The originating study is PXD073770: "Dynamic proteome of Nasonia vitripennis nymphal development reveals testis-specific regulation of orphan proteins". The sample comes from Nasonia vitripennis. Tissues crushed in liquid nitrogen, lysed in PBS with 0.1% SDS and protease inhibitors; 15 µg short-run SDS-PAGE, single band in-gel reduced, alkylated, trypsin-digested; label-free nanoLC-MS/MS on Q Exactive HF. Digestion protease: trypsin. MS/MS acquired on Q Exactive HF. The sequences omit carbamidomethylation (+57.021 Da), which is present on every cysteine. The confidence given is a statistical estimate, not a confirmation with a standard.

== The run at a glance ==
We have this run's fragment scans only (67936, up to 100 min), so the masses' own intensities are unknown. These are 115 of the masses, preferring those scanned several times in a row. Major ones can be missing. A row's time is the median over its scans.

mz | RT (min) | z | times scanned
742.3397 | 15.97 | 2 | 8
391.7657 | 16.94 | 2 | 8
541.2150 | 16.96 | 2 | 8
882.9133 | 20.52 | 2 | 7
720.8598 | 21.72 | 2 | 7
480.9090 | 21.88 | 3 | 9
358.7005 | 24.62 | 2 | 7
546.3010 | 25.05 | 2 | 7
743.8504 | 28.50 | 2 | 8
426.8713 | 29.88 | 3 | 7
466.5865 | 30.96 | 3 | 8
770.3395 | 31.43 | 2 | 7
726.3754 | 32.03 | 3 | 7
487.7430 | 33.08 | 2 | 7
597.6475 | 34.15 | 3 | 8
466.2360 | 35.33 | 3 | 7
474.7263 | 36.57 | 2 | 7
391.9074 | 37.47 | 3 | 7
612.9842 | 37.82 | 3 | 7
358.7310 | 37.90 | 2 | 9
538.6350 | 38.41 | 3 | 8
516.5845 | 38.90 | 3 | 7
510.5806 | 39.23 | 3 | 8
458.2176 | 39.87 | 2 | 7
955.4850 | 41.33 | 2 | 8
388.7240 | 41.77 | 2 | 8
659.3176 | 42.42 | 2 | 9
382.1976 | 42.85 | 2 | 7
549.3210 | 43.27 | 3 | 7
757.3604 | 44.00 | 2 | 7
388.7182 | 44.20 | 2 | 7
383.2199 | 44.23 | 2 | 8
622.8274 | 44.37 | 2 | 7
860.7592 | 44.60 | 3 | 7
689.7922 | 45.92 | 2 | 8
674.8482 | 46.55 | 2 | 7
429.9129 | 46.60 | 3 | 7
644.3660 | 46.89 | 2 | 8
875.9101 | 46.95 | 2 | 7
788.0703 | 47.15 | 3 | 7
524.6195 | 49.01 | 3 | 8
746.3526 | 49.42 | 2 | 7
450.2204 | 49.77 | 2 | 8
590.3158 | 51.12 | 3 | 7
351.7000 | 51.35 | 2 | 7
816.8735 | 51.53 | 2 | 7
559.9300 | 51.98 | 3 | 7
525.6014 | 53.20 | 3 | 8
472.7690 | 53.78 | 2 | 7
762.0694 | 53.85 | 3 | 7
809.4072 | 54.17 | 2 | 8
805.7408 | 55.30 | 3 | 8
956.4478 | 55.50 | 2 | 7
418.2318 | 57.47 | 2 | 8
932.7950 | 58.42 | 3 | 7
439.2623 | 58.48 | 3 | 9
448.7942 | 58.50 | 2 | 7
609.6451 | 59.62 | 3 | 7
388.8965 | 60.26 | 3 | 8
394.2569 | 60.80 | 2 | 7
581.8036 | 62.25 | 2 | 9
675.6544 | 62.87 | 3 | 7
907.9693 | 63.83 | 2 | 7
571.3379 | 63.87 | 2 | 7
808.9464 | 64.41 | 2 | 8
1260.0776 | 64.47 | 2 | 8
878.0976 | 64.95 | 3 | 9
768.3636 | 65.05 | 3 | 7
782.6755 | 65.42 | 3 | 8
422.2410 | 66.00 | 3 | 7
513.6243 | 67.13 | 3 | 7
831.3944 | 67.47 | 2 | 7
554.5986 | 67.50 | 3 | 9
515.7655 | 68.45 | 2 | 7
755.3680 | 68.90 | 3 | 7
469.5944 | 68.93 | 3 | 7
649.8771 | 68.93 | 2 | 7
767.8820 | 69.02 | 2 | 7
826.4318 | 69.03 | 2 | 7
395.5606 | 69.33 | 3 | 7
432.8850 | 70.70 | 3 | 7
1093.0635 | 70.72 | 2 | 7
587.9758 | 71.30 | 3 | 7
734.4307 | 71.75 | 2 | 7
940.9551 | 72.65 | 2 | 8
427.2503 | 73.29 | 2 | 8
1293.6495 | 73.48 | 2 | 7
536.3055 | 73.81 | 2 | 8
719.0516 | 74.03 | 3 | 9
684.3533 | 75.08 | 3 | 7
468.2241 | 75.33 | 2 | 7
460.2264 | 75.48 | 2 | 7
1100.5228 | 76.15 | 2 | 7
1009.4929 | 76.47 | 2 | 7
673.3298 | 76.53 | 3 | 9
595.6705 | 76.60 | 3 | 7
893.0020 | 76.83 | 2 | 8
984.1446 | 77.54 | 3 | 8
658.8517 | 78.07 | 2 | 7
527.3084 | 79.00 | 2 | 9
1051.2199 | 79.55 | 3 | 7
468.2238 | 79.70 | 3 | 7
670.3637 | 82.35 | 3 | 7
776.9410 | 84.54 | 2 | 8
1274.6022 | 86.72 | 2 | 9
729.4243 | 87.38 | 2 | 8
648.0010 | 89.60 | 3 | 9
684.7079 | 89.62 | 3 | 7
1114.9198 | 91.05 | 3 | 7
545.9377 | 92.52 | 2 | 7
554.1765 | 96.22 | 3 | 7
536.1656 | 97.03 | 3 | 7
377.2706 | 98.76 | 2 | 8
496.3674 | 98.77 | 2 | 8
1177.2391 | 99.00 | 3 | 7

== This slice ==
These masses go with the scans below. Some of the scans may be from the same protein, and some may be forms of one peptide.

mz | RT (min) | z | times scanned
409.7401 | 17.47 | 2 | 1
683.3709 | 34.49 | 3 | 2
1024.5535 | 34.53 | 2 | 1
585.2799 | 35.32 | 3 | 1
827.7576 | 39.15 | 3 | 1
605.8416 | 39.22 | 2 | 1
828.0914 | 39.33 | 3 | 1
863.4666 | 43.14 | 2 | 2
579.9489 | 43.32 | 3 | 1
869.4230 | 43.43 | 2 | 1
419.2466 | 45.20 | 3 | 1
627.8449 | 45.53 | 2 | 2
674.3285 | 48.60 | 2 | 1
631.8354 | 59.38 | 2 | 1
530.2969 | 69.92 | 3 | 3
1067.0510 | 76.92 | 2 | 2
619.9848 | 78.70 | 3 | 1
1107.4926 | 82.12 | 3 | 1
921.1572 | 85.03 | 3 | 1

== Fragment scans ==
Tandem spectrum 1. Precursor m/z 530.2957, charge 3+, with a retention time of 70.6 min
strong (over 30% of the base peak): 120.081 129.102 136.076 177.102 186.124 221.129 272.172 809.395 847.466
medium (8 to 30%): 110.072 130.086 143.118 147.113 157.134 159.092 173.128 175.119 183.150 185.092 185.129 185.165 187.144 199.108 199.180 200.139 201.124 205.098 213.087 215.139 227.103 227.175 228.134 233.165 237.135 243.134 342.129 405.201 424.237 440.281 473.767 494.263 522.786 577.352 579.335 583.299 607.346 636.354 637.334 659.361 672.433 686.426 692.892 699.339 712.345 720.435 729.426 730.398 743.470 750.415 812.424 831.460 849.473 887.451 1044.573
Putative peptide: GFINLDSLSIKEPR
Probability: 0.99
From: Microtubule-actin cross-linking factor 1 (A0A7M7Q4I4)
Annotated peaks:
120.08 F immonium
175.12 y(1)
177.10 a(2)
205.10 b(2)
272.17 y(2)
522.79 y(9)++
579.34 y(10)++
636.35 y(11)++
659.36 b(12)++
692.89 y(12)++
729.43 y(6)
1044.57 y(9)
Apparently also in the isolation window: DPELIEAFK/2 at m/z 531.28, with y(1) 147.11, b(2) 213.09, b(3) 342.13, y(4) 494.26, y(5) 607.35, y(6) 720.44, y(7) 849.47

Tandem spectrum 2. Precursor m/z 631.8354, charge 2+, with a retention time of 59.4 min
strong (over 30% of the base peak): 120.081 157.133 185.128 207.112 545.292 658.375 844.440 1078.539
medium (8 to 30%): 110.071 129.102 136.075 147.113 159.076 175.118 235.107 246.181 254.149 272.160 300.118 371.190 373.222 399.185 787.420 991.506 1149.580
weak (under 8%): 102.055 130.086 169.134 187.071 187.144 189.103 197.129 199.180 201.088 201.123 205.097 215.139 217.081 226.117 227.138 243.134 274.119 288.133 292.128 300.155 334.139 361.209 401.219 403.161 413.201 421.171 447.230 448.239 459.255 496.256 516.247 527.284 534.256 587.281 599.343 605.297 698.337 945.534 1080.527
Putative peptide: LASFGELPSDVK
Probability: 0.99
From: Microtubule-actin cross-linking factor 1 (A0A7M7Q4I4)
Annotated peaks:
102.06 E immonium
120.08 F immonium
129.10 y(1)-H2O
130.09 y(1)-NH3
147.11 y(1)
157.13 a(2)
159.08 internal AS
185.13 b(2)
187.07 internal GE
205.10 internal FG
207.11 internal SF-CO
215.14 internal EL-CO
235.11 internal SF
243.13 internal EL
246.18 y(2)
254.15 b(3)-H2O
272.16 b(3)
274.12 internal SFG-H2O
292.13 internal SFG
300.12 internal PSD
300.16 internal GEL
334.14 internal FGE
361.21 y(3)
399.19 internal PSDV
401.22 b(4)-H2O
413.20 internal LPSD
421.17 internal SFGE
448.24 y(4)
496.26 y(9)++
527.28 y(5)-H2O
545.29 y(5)
587.28 b(6)-H2O
605.30 b(6)
658.38 y(6)
787.42 y(7)
844.44 y(8)
991.51 y(9)
1078.54 y(10)
1149.58 y(11)

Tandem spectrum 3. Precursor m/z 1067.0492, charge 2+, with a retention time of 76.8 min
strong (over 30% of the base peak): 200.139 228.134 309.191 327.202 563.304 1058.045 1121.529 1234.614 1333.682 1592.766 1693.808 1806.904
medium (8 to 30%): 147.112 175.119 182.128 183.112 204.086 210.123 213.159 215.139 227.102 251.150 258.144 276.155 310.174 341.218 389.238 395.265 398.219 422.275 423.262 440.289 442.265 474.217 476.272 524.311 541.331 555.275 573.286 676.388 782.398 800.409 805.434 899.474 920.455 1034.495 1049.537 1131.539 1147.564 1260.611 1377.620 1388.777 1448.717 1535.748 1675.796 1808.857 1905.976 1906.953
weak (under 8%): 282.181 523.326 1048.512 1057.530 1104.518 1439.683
Putative peptide: QVVLTGSDVLSNDEISSLEK
Probability: 0.99
From: Microtubule-actin cross-linking factor 1 (A0A7M7Q4I4)
Annotated peaks:
147.11 y(1)
200.14 a(2)
210.12 b(2)-H2O
213.16 internal VL
215.14 internal LT
228.13 b(2)
258.14 y(2)-H2O
276.16 y(2)
309.19 b(3)-H2O
310.17 b(3)-NH3
327.20 b(3)
389.24 y(3)
422.28 b(4)-H2O
423.26 b(4)-NH3
440.29 b(4)
476.27 y(4)
523.33 b(5)-H2O
524.31 b(5)-NH3
541.33 b(5)
563.30 y(5)
676.39 y(6)
782.40 b(8)-H2O
800.41 b(8)
805.43 y(7)
899.47 b(9)
920.46 y(8)
1034.50 y(9)
1058.05 parent-H2O++
1104.52 y(10)-NH3
1121.53 y(10)
1234.61 y(11)
1333.68 y(12)
1439.68 b(14)-H2O
1448.72 y(13)
1535.75 y(14)
1592.77 y(15)
1675.80 y(16)-H2O
1693.81 y(16)
1806.90 y(17)
1905.98 y(18)

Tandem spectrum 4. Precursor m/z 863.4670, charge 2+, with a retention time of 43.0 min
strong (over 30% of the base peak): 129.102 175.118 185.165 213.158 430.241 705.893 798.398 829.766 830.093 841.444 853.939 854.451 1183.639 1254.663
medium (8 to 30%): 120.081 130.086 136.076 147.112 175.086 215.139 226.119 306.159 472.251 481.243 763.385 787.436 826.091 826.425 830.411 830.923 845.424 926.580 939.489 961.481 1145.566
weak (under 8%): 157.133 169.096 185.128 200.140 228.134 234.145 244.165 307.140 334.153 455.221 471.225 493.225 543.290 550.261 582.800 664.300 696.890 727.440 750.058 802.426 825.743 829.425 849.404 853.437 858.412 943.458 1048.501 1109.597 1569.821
Putative peptide: VTDRAPAVEAVNLTGGR
Probability: 0.90
From: Microtubule-actin cross-linking factor 1 (A0A7M7Q4I4)
Annotated peaks:
175.12 y(1)
455.22 b(4)-NH3
472.25 b(4)
543.29 b(5)
696.89 y(14)-H2O++
705.89 y(14)++
787.44 y(8)
854.45 parent-H2O++
939.49 b(9)
1109.60 b(11)
1183.64 y(12)

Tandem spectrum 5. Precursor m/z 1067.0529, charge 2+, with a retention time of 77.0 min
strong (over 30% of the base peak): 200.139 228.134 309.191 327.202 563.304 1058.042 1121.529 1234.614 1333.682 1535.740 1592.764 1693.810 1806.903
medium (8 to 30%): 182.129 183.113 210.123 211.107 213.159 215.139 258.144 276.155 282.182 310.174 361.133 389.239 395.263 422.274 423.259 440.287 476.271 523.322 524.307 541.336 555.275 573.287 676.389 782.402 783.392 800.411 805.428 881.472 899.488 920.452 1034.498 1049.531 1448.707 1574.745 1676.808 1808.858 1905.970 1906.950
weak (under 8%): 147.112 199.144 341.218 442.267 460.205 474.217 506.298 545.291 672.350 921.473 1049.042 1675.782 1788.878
Same precursor as scan 3 and at about the same time. Shared peaks include scan 3's y(11), y(12), y(13), y(14), y(15), y(16), y(17) and y(18).
Putative peptide: QVVLTGSDVLSNDEISSLEK
Probability: 0.99
From: Microtubule-actin cross-linking factor 1 (A0A7M7Q4I4)
Annotated peaks:
147.11 y(1)
199.14 internal VV
200.14 a(2)
210.12 b(2)-H2O
211.11 b(2)-NH3
213.16 internal VL
215.14 internal LT
228.13 b(2)
258.14 y(2)-H2O
276.16 y(2)
309.19 b(3)-H2O
310.17 b(3)-NH3
327.20 b(3)
361.13 internal TGSD
389.24 y(3)
422.27 b(4)-H2O
423.26 b(4)-NH3
440.29 b(4)
476.27 y(4)
523.32 b(5)-H2O
524.31 b(5)-NH3
541.34 b(5)
545.29 y(5)-H2O
563.30 y(5)
676.39 y(6)
782.40 b(8)-H2O
783.39 b(8)-NH3
800.41 b(8)
805.43 y(7)
881.47 b(9)-H2O
899.49 b(9)
920.45 y(8)
1034.50 y(9)
1058.04 parent-H2O++
1121.53 y(10)
1234.61 y(11)
1333.68 y(12)
1448.71 y(13)
1535.74 y(14)
1574.75 y(15)-H2O
1592.76 y(15)
1693.81 y(16)
1788.88 y(17)-H2O
1806.90 y(17)
1905.97 y(18)

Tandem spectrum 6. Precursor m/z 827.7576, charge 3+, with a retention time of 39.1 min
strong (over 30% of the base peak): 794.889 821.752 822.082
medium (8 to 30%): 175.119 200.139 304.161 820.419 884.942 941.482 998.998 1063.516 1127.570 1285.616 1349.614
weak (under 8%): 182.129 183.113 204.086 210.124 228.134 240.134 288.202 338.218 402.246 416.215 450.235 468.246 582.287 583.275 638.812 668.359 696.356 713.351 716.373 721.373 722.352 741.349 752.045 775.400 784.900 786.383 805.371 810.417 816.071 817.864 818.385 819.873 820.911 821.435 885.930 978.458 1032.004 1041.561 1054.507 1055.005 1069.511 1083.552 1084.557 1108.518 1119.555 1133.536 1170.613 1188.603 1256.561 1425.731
Putative peptide: QVKEDIEAHSRPISTCLDQVR
Probability: 0.99
From: Microtubule-actin cross-linking factor 1 (A0A7M7Q4I4)
Annotated peaks:
175.12 y(1)
200.14 a(2)
210.12 b(2)-H2O
228.13 b(2)
338.22 b(3)-H2O
402.25 y(3)
468.25 b(4)-NH3
582.29 b(5)-H2O
583.28 b(5)-NH3
638.81 b(11)-NH3++
696.36 b(6)-NH3
716.37 y(12)++
752.05 y(19)+++
784.90 y(13)++
820.42 y(14)++
821.75 parent-H2O+++
822.08 parent-NH3+++
884.94 y(15)++
941.48 y(16)++
978.46 y(8)
999.00 y(17)++
1032.00 b(18)-NH3++
1054.51 y(18)-H2O++
1055.01 y(18)-NH3++
1063.52 y(18)++
1127.57 y(19)++
1188.60 y(10)

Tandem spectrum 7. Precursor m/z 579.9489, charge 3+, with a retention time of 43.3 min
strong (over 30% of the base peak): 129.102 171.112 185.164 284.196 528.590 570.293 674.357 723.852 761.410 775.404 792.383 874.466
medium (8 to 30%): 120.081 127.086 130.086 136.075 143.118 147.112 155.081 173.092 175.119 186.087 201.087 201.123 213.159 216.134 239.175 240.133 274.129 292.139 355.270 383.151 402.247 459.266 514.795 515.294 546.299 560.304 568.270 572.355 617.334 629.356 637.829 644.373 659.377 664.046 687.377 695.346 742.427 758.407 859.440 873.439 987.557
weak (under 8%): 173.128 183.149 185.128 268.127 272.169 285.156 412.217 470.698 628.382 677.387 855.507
Putative peptide: GPHGDMDRLDLEINR
Probability: 0.99
From: Microtubule-actin cross-linking factor 1 (A0A7M7Q4I4)
Annotated peaks:
127.09 a(2)
155.08 b(2)
175.12 y(1)
274.13 b(3)-H2O
292.14 b(3)
402.25 y(3)
514.80 y(8)++
528.59 y(13)+++
637.83 y(10)++
644.37 y(5)
695.35 y(11)++
723.85 y(12)++
792.38 y(13)++
Apparently also in the isolation window: QGVDADINGLR/2 at m/z 579.30, with b(2) 186.09, b(3) 285.16, y(4) 459.27, y(5) 572.36, y(6) 687.38, y(8) 873.44

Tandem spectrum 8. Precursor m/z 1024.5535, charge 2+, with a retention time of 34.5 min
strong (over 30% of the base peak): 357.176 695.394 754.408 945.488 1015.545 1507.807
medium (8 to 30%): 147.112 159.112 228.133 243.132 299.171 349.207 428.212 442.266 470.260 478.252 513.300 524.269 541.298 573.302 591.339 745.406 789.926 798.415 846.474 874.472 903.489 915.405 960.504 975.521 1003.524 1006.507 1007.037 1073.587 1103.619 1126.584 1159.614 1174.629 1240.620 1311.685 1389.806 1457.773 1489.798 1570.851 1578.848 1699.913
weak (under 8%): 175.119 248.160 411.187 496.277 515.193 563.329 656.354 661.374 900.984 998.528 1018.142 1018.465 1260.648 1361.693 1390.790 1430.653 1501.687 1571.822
Putative peptide: LENLAPVHTKPQELETTK
Probability: 0.99
From: Microtubule-actin cross-linking factor 1 (A0A7M7Q4I4)
Annotated peaks:
147.11 y(1)
228.13 internal NL
243.13 b(2)
248.16 y(2)
299.17 internal NLA
349.21 y(3)
357.18 b(3)
428.21 internal ENLA
442.27 a(4)
470.26 b(4)
478.25 y(4)
513.30 a(5)
524.27 b(5)-NH3
541.30 b(5)
563.33 internal PVHTK
591.34 y(5)
656.35 y(11)++
745.41 y(13)-H2O++
754.41 y(13)++
789.93 y(14)++
846.47 y(15)++
874.47 b(8)
900.98 b(16)++
903.49 y(16)++
945.49 y(8)
975.52 b(9)
1015.55 parent-H2O++
1073.59 y(9)
1103.62 b(10)
1174.63 y(10)
1311.69 y(11)
1457.77 b(13)
1489.80 y(13)-H2O
1507.81 y(13)
1570.85 b(14)
1578.85 y(14)
1699.91 b(15)

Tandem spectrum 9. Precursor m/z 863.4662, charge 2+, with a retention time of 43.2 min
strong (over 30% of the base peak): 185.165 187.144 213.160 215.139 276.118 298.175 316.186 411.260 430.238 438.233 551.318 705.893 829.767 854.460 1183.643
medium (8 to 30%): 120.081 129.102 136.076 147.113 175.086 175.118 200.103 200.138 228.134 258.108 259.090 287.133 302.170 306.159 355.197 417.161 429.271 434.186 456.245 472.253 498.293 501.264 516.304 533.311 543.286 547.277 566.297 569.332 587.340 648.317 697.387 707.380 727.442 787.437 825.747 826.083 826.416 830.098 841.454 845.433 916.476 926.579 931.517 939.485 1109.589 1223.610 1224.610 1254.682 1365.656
The same precursor as scan 4 and at about the same time. The peaks in common include scan 4's b(4), b(5), b(9), b(11), y(1), y(8), y(12) and y(14)++.
Putative peptide: VTDRAPAVEAVNLTGGR
Probability: 0.90
From: Microtubule-actin cross-linking factor 1 (A0A7M7Q4I4)
Annotated peaks:
175.12 y(1)
472.25 b(4)
543.29 b(5)
697.39 y(14)-NH3++
705.89 y(14)++
787.44 y(8)
854.46 parent-H2O++
916.48 y(9)
939.49 b(9)
1109.59 b(11)
1183.64 y(12)
1254.68 y(13)

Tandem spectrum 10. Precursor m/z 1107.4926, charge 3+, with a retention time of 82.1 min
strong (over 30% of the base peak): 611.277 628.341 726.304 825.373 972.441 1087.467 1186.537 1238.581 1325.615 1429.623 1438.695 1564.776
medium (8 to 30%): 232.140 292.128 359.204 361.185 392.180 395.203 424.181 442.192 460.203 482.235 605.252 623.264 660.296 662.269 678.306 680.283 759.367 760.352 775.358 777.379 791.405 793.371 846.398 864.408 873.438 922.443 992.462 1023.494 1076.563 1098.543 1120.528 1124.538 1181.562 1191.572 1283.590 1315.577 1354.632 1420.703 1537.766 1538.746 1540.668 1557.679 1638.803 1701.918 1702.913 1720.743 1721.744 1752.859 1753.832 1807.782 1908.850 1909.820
Putative peptide: SAETAYGLAQQYQTSYQNEVDFVDESYGR at M+1
Probability: 0.95
Also possible: SAETAYGLAQQYQ(+0.98)TSYQNEVDFVDESYGR, 0.05
From: Microtubule-actin cross-linking factor 1 (A0A7M7Q4I4)
Annotated peaks, assuming the first:
232.14 y(2)
292.13 internal QY
395.20 y(3)
442.19 b(5)-H2O
460.20 b(5)
482.24 y(4)
605.25 b(6)-H2O
611.28 y(5)
623.26 b(6)
680.28 b(7)
726.30 y(6)
775.36 b(8)-H2O
793.37 b(8)
825.37 y(7)
846.40 b(9)-H2O
864.41 b(9)
972.44 y(8)
992.46 b(10)
1087.47 y(9)
1120.53 b(11)
1186.54 y(10)
1283.59 b(12)
1315.58 y(11)
1429.62 y(12)
1557.68 y(13)
1720.74 y(14)
1721.74 y(14) isotope
1807.78 y(15)

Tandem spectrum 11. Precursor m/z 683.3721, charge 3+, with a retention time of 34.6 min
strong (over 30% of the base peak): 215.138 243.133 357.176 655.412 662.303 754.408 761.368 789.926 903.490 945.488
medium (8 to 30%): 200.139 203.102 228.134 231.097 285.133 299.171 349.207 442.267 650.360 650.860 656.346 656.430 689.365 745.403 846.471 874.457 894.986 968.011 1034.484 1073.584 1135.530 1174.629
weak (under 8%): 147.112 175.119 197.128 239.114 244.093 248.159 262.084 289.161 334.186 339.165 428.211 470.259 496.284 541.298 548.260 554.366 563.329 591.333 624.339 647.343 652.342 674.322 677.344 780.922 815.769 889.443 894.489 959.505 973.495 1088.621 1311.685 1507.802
The same neutral mass as scan 8, in a different charge state and at about the same time. Recurring here: that scan's y(10), y(11), y(11)++, y(13), y(13)++, y(14)++, y(15)++ and y(16)++.
Putative peptide: LENLAPVHTKPQELETTK
Probability: 0.99
From: Microtubule-actin cross-linking factor 1 (A0A7M7Q4I4)
Annotated peaks:
147.11 y(1)
197.13 internal PV
200.14 internal NL-CO
203.10 internal TT
215.14 a(2)
228.13 internal NL
231.10 internal ET
239.11 internal HT
243.13 b(2)
244.09 internal EN
248.16 y(2)
299.17 internal NLA
334.19 internal PVH
339.17 b(3)-H2O
349.21 y(3)
357.18 b(3)
428.21 internal ENLA
442.27 a(4)
470.26 b(4)
541.30 b(5)
563.33 internal PVHTK
591.33 y(5)
647.34 y(11)-H2O++
656.35 y(11)++
745.40 y(13)-H2O++
754.41 y(13)++
780.92 y(14)-H2O++
789.93 y(14)++
846.47 y(15)++
894.49 y(16)-H2O++
894.99 y(16)-H2O++ isotope
903.49 y(16)++
945.49 y(8)
959.51 y(17)-NH3++
968.01 y(17)++
1073.58 y(9)
1174.63 y(10)
1311.69 y(11)
1507.80 y(13)

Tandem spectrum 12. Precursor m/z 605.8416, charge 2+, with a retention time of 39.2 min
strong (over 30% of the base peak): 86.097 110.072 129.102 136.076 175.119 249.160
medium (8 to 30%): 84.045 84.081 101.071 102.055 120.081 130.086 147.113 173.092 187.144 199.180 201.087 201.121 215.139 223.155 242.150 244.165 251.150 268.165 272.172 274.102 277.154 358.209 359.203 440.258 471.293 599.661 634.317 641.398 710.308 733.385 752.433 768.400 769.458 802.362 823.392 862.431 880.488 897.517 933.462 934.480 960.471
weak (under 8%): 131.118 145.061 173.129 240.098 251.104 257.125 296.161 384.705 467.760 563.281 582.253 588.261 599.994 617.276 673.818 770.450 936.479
Putative peptide: EAIQQGIINPK
Probability: 0.99
From: Microtubule-actin cross-linking factor 1 (A0A7M7Q4I4)
Annotated peaks:
84.05 E-H2O immonium
84.08 K-NH3 immonium
86.10 L/I immonium
101.07 Q immonium
102.06 a(1)
129.10 y(1)-H2O
130.09 y(1)-NH3
147.11 y(1)
173.09 a(2)
201.09 b(2)
244.17 y(2)
296.16 b(3)-H2O
358.21 y(3)
471.29 y(4)
641.40 y(6)
752.43 y(7)-NH3
769.46 y(7)
880.49 y(8)-NH3
897.52 y(8)

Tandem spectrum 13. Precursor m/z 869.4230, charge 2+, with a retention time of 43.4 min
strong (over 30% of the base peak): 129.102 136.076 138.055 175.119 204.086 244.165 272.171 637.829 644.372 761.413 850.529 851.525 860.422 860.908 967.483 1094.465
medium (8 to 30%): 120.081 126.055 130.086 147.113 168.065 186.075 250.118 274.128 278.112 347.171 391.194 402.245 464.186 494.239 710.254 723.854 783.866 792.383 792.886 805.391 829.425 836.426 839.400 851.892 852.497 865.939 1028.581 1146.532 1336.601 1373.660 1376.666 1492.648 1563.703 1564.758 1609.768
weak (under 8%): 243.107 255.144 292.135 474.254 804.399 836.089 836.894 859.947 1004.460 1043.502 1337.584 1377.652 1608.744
The same neutral mass as scan 7, at another charge and at about the same time. Recurring here: that scan's y(1), y(3), y(5), y(10)++, y(12)++ and y(13)++.
Putative peptide: GPHGDMDRLDLEINR
Probability: 0.99
From: Microtubule-actin cross-linking factor 1 (A0A7M7Q4I4)
Annotated peaks:
175.12 y(1)
274.13 b(3)-H2O
402.25 y(3)
464.19 b(5)
637.83 y(10)++
644.37 y(5)
710.25 b(7)
723.85 y(12)++
783.87 y(13)-NH3++
792.38 y(13)++
792.89 y(13)++ isotope
860.42 parent-H2O++
860.91 parent-NH3++
1028.58 y(8)
1094.47 b(10)
1336.60 b(12)
1563.70 b(14)

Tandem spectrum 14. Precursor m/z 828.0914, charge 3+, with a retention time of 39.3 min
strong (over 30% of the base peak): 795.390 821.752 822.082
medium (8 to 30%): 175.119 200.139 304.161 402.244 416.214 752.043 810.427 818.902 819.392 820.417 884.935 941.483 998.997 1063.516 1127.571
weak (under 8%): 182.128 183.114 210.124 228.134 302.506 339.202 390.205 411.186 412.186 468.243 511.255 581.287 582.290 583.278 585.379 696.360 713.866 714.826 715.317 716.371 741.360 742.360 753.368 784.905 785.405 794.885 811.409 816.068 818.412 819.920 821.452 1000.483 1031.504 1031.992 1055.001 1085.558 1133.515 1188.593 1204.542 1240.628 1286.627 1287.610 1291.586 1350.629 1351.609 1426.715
Putative peptide: QVKEDIEAHSRPISTCLDQVR at M+1
Probability: 0.99
From: Microtubule-actin cross-linking factor 1 (A0A7M7Q4I4)
Annotated peaks:
175.12 y(1)
200.14 a(2)
210.12 b(2)-H2O
228.13 b(2)
339.20 b(3)-NH3
402.24 y(3)
468.24 b(4)-NH3
582.29 b(5)-H2O
583.28 b(5)-NH3
696.36 b(6)-NH3
716.37 y(12)++
752.04 y(19)+++
784.91 y(13)++
785.41 y(13)++ isotope
811.41 y(14)-H2O++
820.42 y(14)++
821.75 parent-H2O+++
822.08 parent-NH3+++
884.94 y(15)++
941.48 y(16)++
999.00 y(17)++
1031.50 b(18)-H2O++
1031.99 b(18)-NH3++
1055.00 y(18)-NH3++
1063.52 y(18)++
1127.57 y(19)++
1188.59 y(10)

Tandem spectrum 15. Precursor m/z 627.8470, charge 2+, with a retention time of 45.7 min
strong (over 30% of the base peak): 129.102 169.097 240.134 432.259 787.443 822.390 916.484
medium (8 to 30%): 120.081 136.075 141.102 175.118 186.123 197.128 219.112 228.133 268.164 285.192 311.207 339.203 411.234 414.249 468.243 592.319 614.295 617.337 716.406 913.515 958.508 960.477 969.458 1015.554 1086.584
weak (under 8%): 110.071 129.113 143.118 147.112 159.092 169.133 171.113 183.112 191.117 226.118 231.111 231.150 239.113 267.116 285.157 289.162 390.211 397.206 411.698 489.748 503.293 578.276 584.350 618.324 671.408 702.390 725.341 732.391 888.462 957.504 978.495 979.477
Compared with scan 9, the neutral mass is about 471.24 Da lighter. Recurring here: scan 9's y(1), y(8) and y(9). Shifted by that mass: scan 9's b(9) to 468.24 (b(5) here).
Putative peptide: APAVEAVNLTGGR
Probability: 0.90
From: Microtubule-actin cross-linking factor 1 (A0A7M7Q4I4)
Annotated peaks:
129.11 R immonium
141.10 a(2)
169.10 b(2)
175.12 y(1)
240.13 b(3)
268.16 internal PAV
285.16 internal AVN
289.16 y(3)
311.21 a(4)
339.20 b(4)
390.21 y(4)
397.21 internal PAVE
468.24 b(5)
503.29 y(5)
592.32 y(12)++
617.34 y(6)
716.41 y(7)
787.44 y(8)
916.48 y(9)
1015.55 y(10)
1086.58 y(11)
Apparently also in the isolation window: VGKFPFMANSR/2 at m/z 627.33, with b(3) 285.19, b(4) 432.26, y(6) 725.34, y(7) 822.39, y(8) 969.46

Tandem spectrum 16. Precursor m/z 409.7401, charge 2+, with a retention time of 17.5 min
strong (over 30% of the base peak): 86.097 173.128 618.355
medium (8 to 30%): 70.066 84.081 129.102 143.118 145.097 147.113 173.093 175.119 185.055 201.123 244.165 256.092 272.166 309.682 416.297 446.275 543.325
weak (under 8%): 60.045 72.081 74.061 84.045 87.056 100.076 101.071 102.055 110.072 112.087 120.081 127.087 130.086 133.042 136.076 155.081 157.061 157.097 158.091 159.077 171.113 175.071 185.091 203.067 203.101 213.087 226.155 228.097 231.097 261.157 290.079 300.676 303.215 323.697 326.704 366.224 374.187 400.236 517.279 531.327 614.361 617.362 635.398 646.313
Putative peptide: SLSDLKR
Probability: 0.99
From: Microtubule-actin cross-linking factor 1 (A0A7M7Q4I4)
Annotated peaks:
60.05 a(1)
84.08 K-NH3 immonium
86.10 L/I immonium
112.09 R-NH3 immonium
158.09 y(1)-NH3
173.13 a(2)
175.07 internal SD-CO
175.12 y(1)
185.06 internal SD-H2O
201.12 b(2)
203.07 internal SD
300.68 y(5)-H2O++
303.22 y(2)
309.68 y(5)++
366.22 y(6)++
416.30 y(3)
531.33 y(4)
618.36 y(5)

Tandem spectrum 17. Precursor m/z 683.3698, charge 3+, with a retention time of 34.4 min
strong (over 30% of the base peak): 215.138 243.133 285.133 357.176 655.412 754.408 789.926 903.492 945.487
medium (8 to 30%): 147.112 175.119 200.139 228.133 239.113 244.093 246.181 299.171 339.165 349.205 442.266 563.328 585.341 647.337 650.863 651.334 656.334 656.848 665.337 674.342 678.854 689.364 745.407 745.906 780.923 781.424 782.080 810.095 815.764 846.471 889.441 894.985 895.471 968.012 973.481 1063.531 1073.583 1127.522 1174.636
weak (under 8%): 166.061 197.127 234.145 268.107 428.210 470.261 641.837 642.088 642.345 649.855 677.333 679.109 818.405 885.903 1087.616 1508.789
Same neutral mass as scan 8, at another charge and at about the same time. The peaks in common include scan 8's y(3), y(8), y(9), y(10), y(13)++, y(14)++, y(15)++ and y(16)++.
Putative peptide: LENLAPVHTKPQELETTK
Probability: 0.99
From: Microtubule-actin cross-linking factor 1 (A0A7M7Q4I4)
Annotated peaks:
147.11 y(1)
197.13 internal PV
200.14 internal NL-CO
215.14 a(2)
228.13 internal NL
239.11 internal HT
243.13 b(2)
244.09 internal EN
299.17 internal NLA
339.17 b(3)-H2O
349.21 y(3)
357.18 b(3)
428.21 internal ENLA
442.27 a(4)
470.26 b(4)
563.33 internal PVHTK
647.34 y(11)-H2O++
745.41 y(13)-H2O++
745.91 y(13)-H2O++ isotope
754.41 y(13)++
780.92 y(14)-H2O++
781.42 y(14)-H2O++ isotope
789.93 y(14)++
846.47 y(15)++
894.99 y(16)-NH3++
903.49 y(16)++
945.49 y(8)
968.01 y(17)++
1073.58 y(9)
1174.64 y(10)

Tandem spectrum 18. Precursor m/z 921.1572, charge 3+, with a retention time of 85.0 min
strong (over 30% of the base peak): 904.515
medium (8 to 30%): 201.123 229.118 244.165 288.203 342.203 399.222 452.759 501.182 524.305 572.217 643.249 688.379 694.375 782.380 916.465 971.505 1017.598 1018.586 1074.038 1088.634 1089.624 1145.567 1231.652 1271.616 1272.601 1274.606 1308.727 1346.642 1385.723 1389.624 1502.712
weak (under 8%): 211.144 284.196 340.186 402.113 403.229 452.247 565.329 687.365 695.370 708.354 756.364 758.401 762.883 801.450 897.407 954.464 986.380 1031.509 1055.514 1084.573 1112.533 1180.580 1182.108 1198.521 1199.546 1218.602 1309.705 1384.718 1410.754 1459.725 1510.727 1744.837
Putative peptide: GLLDPETGHFITATGYAIPIELAYAK
Probability: 0.90
From: Microtubule-actin cross-linking factor 1 (A0A7M7Q4I4)
Annotated peaks:
201.12 y(2)-NH3
284.20 b(3)
340.19 internal PIE
342.20 internal LLD
399.22 b(4)
452.25 y(4)
452.76 y(8)++
524.31 internal PIELA
565.33 y(5)
687.37 internal PIELAY
694.38 y(6)
708.35 b(7)-H2O
904.52 y(8)
1017.60 y(9)
1088.63 y(10)
1180.58 b(11)
1182.11 y(22)++
1308.73 y(12)
1510.73 b(15)
1744.84 b(17)

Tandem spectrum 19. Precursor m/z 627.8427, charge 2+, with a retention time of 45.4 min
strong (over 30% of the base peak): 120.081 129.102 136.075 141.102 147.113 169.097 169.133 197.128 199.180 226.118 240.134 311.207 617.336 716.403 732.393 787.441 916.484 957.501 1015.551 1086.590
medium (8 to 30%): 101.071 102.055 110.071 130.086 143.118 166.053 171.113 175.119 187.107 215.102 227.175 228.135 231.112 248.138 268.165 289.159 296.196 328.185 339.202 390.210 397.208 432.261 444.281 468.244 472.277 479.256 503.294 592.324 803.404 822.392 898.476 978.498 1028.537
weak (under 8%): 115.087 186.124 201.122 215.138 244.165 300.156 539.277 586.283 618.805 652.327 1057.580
Same precursor as scan 15 and at about the same time. Recurring here: scan 15's y(5), y(6), y(7), y(8), y(9), y(10), y(11) and y(12)++.
Putative peptide: APAVEAVNLTGGR
Probability: 0.99
From: Microtubule-actin cross-linking factor 1 (A0A7M7Q4I4)
Annotated peaks:
102.06 E immonium
141.10 a(2)
143.12 internal AV-CO
169.10 b(2)
171.11 internal AV
175.12 y(1)
197.13 internal LT-H2O
215.14 internal LT
228.14 internal NL
240.13 b(3)
268.17 internal PAV
289.16 y(3)
300.16 internal AVE
311.21 a(4)
339.20 b(4)
390.21 y(4)
397.21 internal PAVE
468.24 b(5)
503.29 y(5)
539.28 b(6)
592.32 y(12)++
617.34 y(6)
716.40 y(7)
787.44 y(8)
898.48 y(9)-H2O
916.48 y(9)
1015.55 y(10)
1086.59 y(11)

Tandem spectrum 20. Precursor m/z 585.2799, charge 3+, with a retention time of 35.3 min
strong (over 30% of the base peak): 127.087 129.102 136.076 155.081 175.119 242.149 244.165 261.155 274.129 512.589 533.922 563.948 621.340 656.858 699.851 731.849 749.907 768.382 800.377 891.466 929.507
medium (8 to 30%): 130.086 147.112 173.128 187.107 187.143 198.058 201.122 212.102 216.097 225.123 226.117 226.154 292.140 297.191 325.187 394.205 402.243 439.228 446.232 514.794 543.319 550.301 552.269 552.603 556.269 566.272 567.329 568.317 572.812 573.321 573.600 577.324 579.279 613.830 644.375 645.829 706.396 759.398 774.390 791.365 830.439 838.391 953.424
Relative to scan 13, the neutral mass is about 15.99 Da heavier. Recurring here: scan 13's y(1), y(3) and y(5). Shifted by that mass, divided by the ion's charge: that scan's y(10)++ to 645.83, y(12)++ to 731.85, y(13)++ to 800.38.
Putative peptide: GPHGDM(+15.99)DRLDLEINR
Probability: 0.99
From: Microtubule-actin cross-linking factor 1 (A0A7M7Q4I4)
Annotated peaks:
127.09 a(2)
155.08 b(2)
175.12 y(1)
274.13 b(3)-H2O
292.14 b(3)
402.24 y(3)
514.79 y(8)++
533.92 y(13)+++
563.95 parent-CH4SO+++
566.27 y(14)+++
579.28 parent-H2O+++
613.83 y(10)-CH4SO++
644.38 y(5)
645.83 y(10)++
699.85 y(12)-CH4SO++
731.85 y(12)++
759.40 y(6)
768.38 y(13)-CH4SO++
800.38 y(13)++

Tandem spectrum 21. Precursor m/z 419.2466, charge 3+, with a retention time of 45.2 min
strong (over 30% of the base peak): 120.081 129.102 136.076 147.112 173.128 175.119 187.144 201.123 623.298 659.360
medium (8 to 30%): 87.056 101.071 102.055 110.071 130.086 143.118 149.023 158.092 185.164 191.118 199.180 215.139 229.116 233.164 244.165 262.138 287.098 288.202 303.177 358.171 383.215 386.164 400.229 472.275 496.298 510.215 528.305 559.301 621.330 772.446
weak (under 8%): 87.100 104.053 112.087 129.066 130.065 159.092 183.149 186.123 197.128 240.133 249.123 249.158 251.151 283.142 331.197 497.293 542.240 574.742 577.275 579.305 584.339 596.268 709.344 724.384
Putative peptide: SLDLQKVPLDK
Probability: 0.90
From: Microtubule-actin cross-linking factor 1 (A0A7M7Q4I4)
Annotated peaks:
101.07 Q immonium
129.10 y(1)-H2O
130.09 y(1)-NH3
147.11 y(1)
173.13 a(2)
201.12 b(2)
262.14 y(2)
472.28 y(4)
528.31 y(9)++

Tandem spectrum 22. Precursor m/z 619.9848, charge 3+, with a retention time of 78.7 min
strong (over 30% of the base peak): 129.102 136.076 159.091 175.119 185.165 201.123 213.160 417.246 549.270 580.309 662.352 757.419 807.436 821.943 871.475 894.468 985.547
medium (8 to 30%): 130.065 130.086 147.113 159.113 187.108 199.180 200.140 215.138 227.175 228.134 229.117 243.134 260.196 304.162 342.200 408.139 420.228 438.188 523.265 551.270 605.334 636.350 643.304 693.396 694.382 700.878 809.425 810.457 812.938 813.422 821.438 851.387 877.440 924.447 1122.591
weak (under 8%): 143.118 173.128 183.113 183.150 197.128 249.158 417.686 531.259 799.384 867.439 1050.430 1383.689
Putative peptide: WNHIWNLSNLYIER
Probability: 0.99
From: Microtubule-actin cross-linking factor 1 (A0A7M7Q4I4)
Annotated peaks:
136.08 Y immonium
159.09 W immonium
175.12 y(1)
304.16 y(2)
417.25 y(3)
417.69 b(6)-NH3++
438.19 b(3)
551.27 b(4)
580.31 y(4)
693.40 y(5)
807.44 y(6)
851.39 b(6)
877.44 y(7)-NH3
894.47 y(7)
Apparently also in the isolation window: DKDQGVYEDFIECLK/3 at m/z 620.29, with y(1) 147.11, y(2) 260.20, y(3) 420.23, y(4) 549.27, b(6) 643.30, y(5) 662.35, y(6) 809.43, y(7) 924.45

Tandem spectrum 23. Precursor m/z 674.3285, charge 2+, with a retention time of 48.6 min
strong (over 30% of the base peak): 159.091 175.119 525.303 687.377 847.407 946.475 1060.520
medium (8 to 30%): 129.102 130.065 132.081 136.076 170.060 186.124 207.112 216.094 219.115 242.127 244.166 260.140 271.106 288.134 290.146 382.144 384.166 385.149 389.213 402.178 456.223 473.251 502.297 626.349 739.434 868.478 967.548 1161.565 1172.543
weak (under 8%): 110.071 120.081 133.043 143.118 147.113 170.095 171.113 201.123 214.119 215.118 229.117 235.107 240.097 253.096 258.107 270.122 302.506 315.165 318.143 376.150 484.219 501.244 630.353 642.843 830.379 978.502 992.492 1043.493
Putative peptide: WTNVCGQLVDR
Probability: 0.99
From: Microtubule-actin cross-linking factor 1 (A0A7M7Q4I4)
Annotated peaks:
133.04 C(cam) immonium
159.09 W immonium
175.12 y(1)
186.12 internal NV-CO
214.12 internal NV
260.14 a(2)
270.12 b(2)-H2O
288.13 b(2)
290.15 y(2)
315.17 internal TNV
384.17 b(3)-H2O
385.15 b(3)-NH3
389.21 y(3)
402.18 b(3)
473.25 a(4)
484.22 b(4)-NH3
501.24 b(4)
502.30 y(4)
630.35 y(5)
687.38 y(6)
830.38 y(7)-NH3
847.41 y(7)
946.48 y(8)
1043.49 y(9)-NH3
1060.52 y(9)
1161.57 y(10)
Apparently also in the isolation window: YAM(+15.99)VELTPPSPK/2 at m/z 674.85, with y(1) 147.11, b(2) 235.11, y(2) 244.17, b(3) 382.14, y(5) 525.30, y(6) 626.35, y(7) 739.43, y(8) 868.48, y(9) 967.55

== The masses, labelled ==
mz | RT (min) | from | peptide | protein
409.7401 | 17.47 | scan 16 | SLSDLKR | Microtubule-actin cross-linking factor 1 (A0A7M7Q4I4)
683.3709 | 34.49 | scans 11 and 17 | LENLAPVHTKPQELETTK | Microtubule-actin cross-linking factor 1 (A0A7M7Q4I4)
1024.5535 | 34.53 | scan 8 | LENLAPVHTKPQELETTK | Microtubule-actin cross-linking factor 1 (A0A7M7Q4I4)
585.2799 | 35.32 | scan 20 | GPHGDM(+15.99)DRLDLEINR | Microtubule-actin cross-linking factor 1 (A0A7M7Q4I4)
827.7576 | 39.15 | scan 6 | QVKEDIEAHSRPISTCLDQVR | Microtubule-actin cross-linking factor 1 (A0A7M7Q4I4)
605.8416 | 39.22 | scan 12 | EAIQQGIINPK | Microtubule-actin cross-linking factor 1 (A0A7M7Q4I4)
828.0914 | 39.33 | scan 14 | QVKEDIEAHSRPISTCLDQVR at M+1 | Microtubule-actin cross-linking factor 1 (A0A7M7Q4I4)
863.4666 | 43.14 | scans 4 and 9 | VTDRAPAVEAVNLTGGR | Microtubule-actin cross-linking factor 1 (A0A7M7Q4I4)
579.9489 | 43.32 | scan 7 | GPHGDMDRLDLEINR | Microtubule-actin cross-linking factor 1 (A0A7M7Q4I4)
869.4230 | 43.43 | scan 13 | GPHGDMDRLDLEINR | Microtubule-actin cross-linking factor 1 (A0A7M7Q4I4)
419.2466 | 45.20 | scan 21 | SLDLQKVPLDK | Microtubule-actin cross-linking factor 1 (A0A7M7Q4I4)
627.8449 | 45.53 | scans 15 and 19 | APAVEAVNLTGGR | Microtubule-actin cross-linking factor 1 (A0A7M7Q4I4)
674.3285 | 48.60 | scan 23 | WTNVCGQLVDR | Microtubule-actin cross-linking factor 1 (A0A7M7Q4I4)
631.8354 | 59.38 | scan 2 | LASFGELPSDVK | Microtubule-actin cross-linking factor 1 (A0A7M7Q4I4)
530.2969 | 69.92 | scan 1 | GFINLDSLSIKEPR | Microtubule-actin cross-linking factor 1 (A0A7M7Q4I4)
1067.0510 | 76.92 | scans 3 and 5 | QVVLTGSDVLSNDEISSLEK | Microtubule-actin cross-linking factor 1 (A0A7M7Q4I4)
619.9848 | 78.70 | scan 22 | WNHIWNLSNLYIER | Microtubule-actin cross-linking factor 1 (A0A7M7Q4I4)
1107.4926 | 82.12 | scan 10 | SAETAYGLAQQYQTSYQNEVDFVDESYGR at M+1 | Microtubule-actin cross-linking factor 1 (A0A7M7Q4I4)
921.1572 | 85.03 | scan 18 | GLLDPETGHFITATGYAIPIELAYAK | Microtubule-actin cross-linking factor 1 (A0A7M7Q4I4)

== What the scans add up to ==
- Scans 1, 2, 3, 4, 5, 6, 7, 8, 9, 10, 11, 12, 13, 14, 15, 16, 17, 18, 19, 20, 21, 22 and 23: 15 peptides of Microtubule-actin cross-linking factor 1 (A0A7M7Q4I4). These scans cover residues 1061-1074, 1099-1110, 1156-1170, 1175-1185, 1188-1234, 1240-1256, 1562-1587, 1662-1672, 3428-3441, 3999-4009, 4338-4378 and 4435-4441 of its 8240 residues.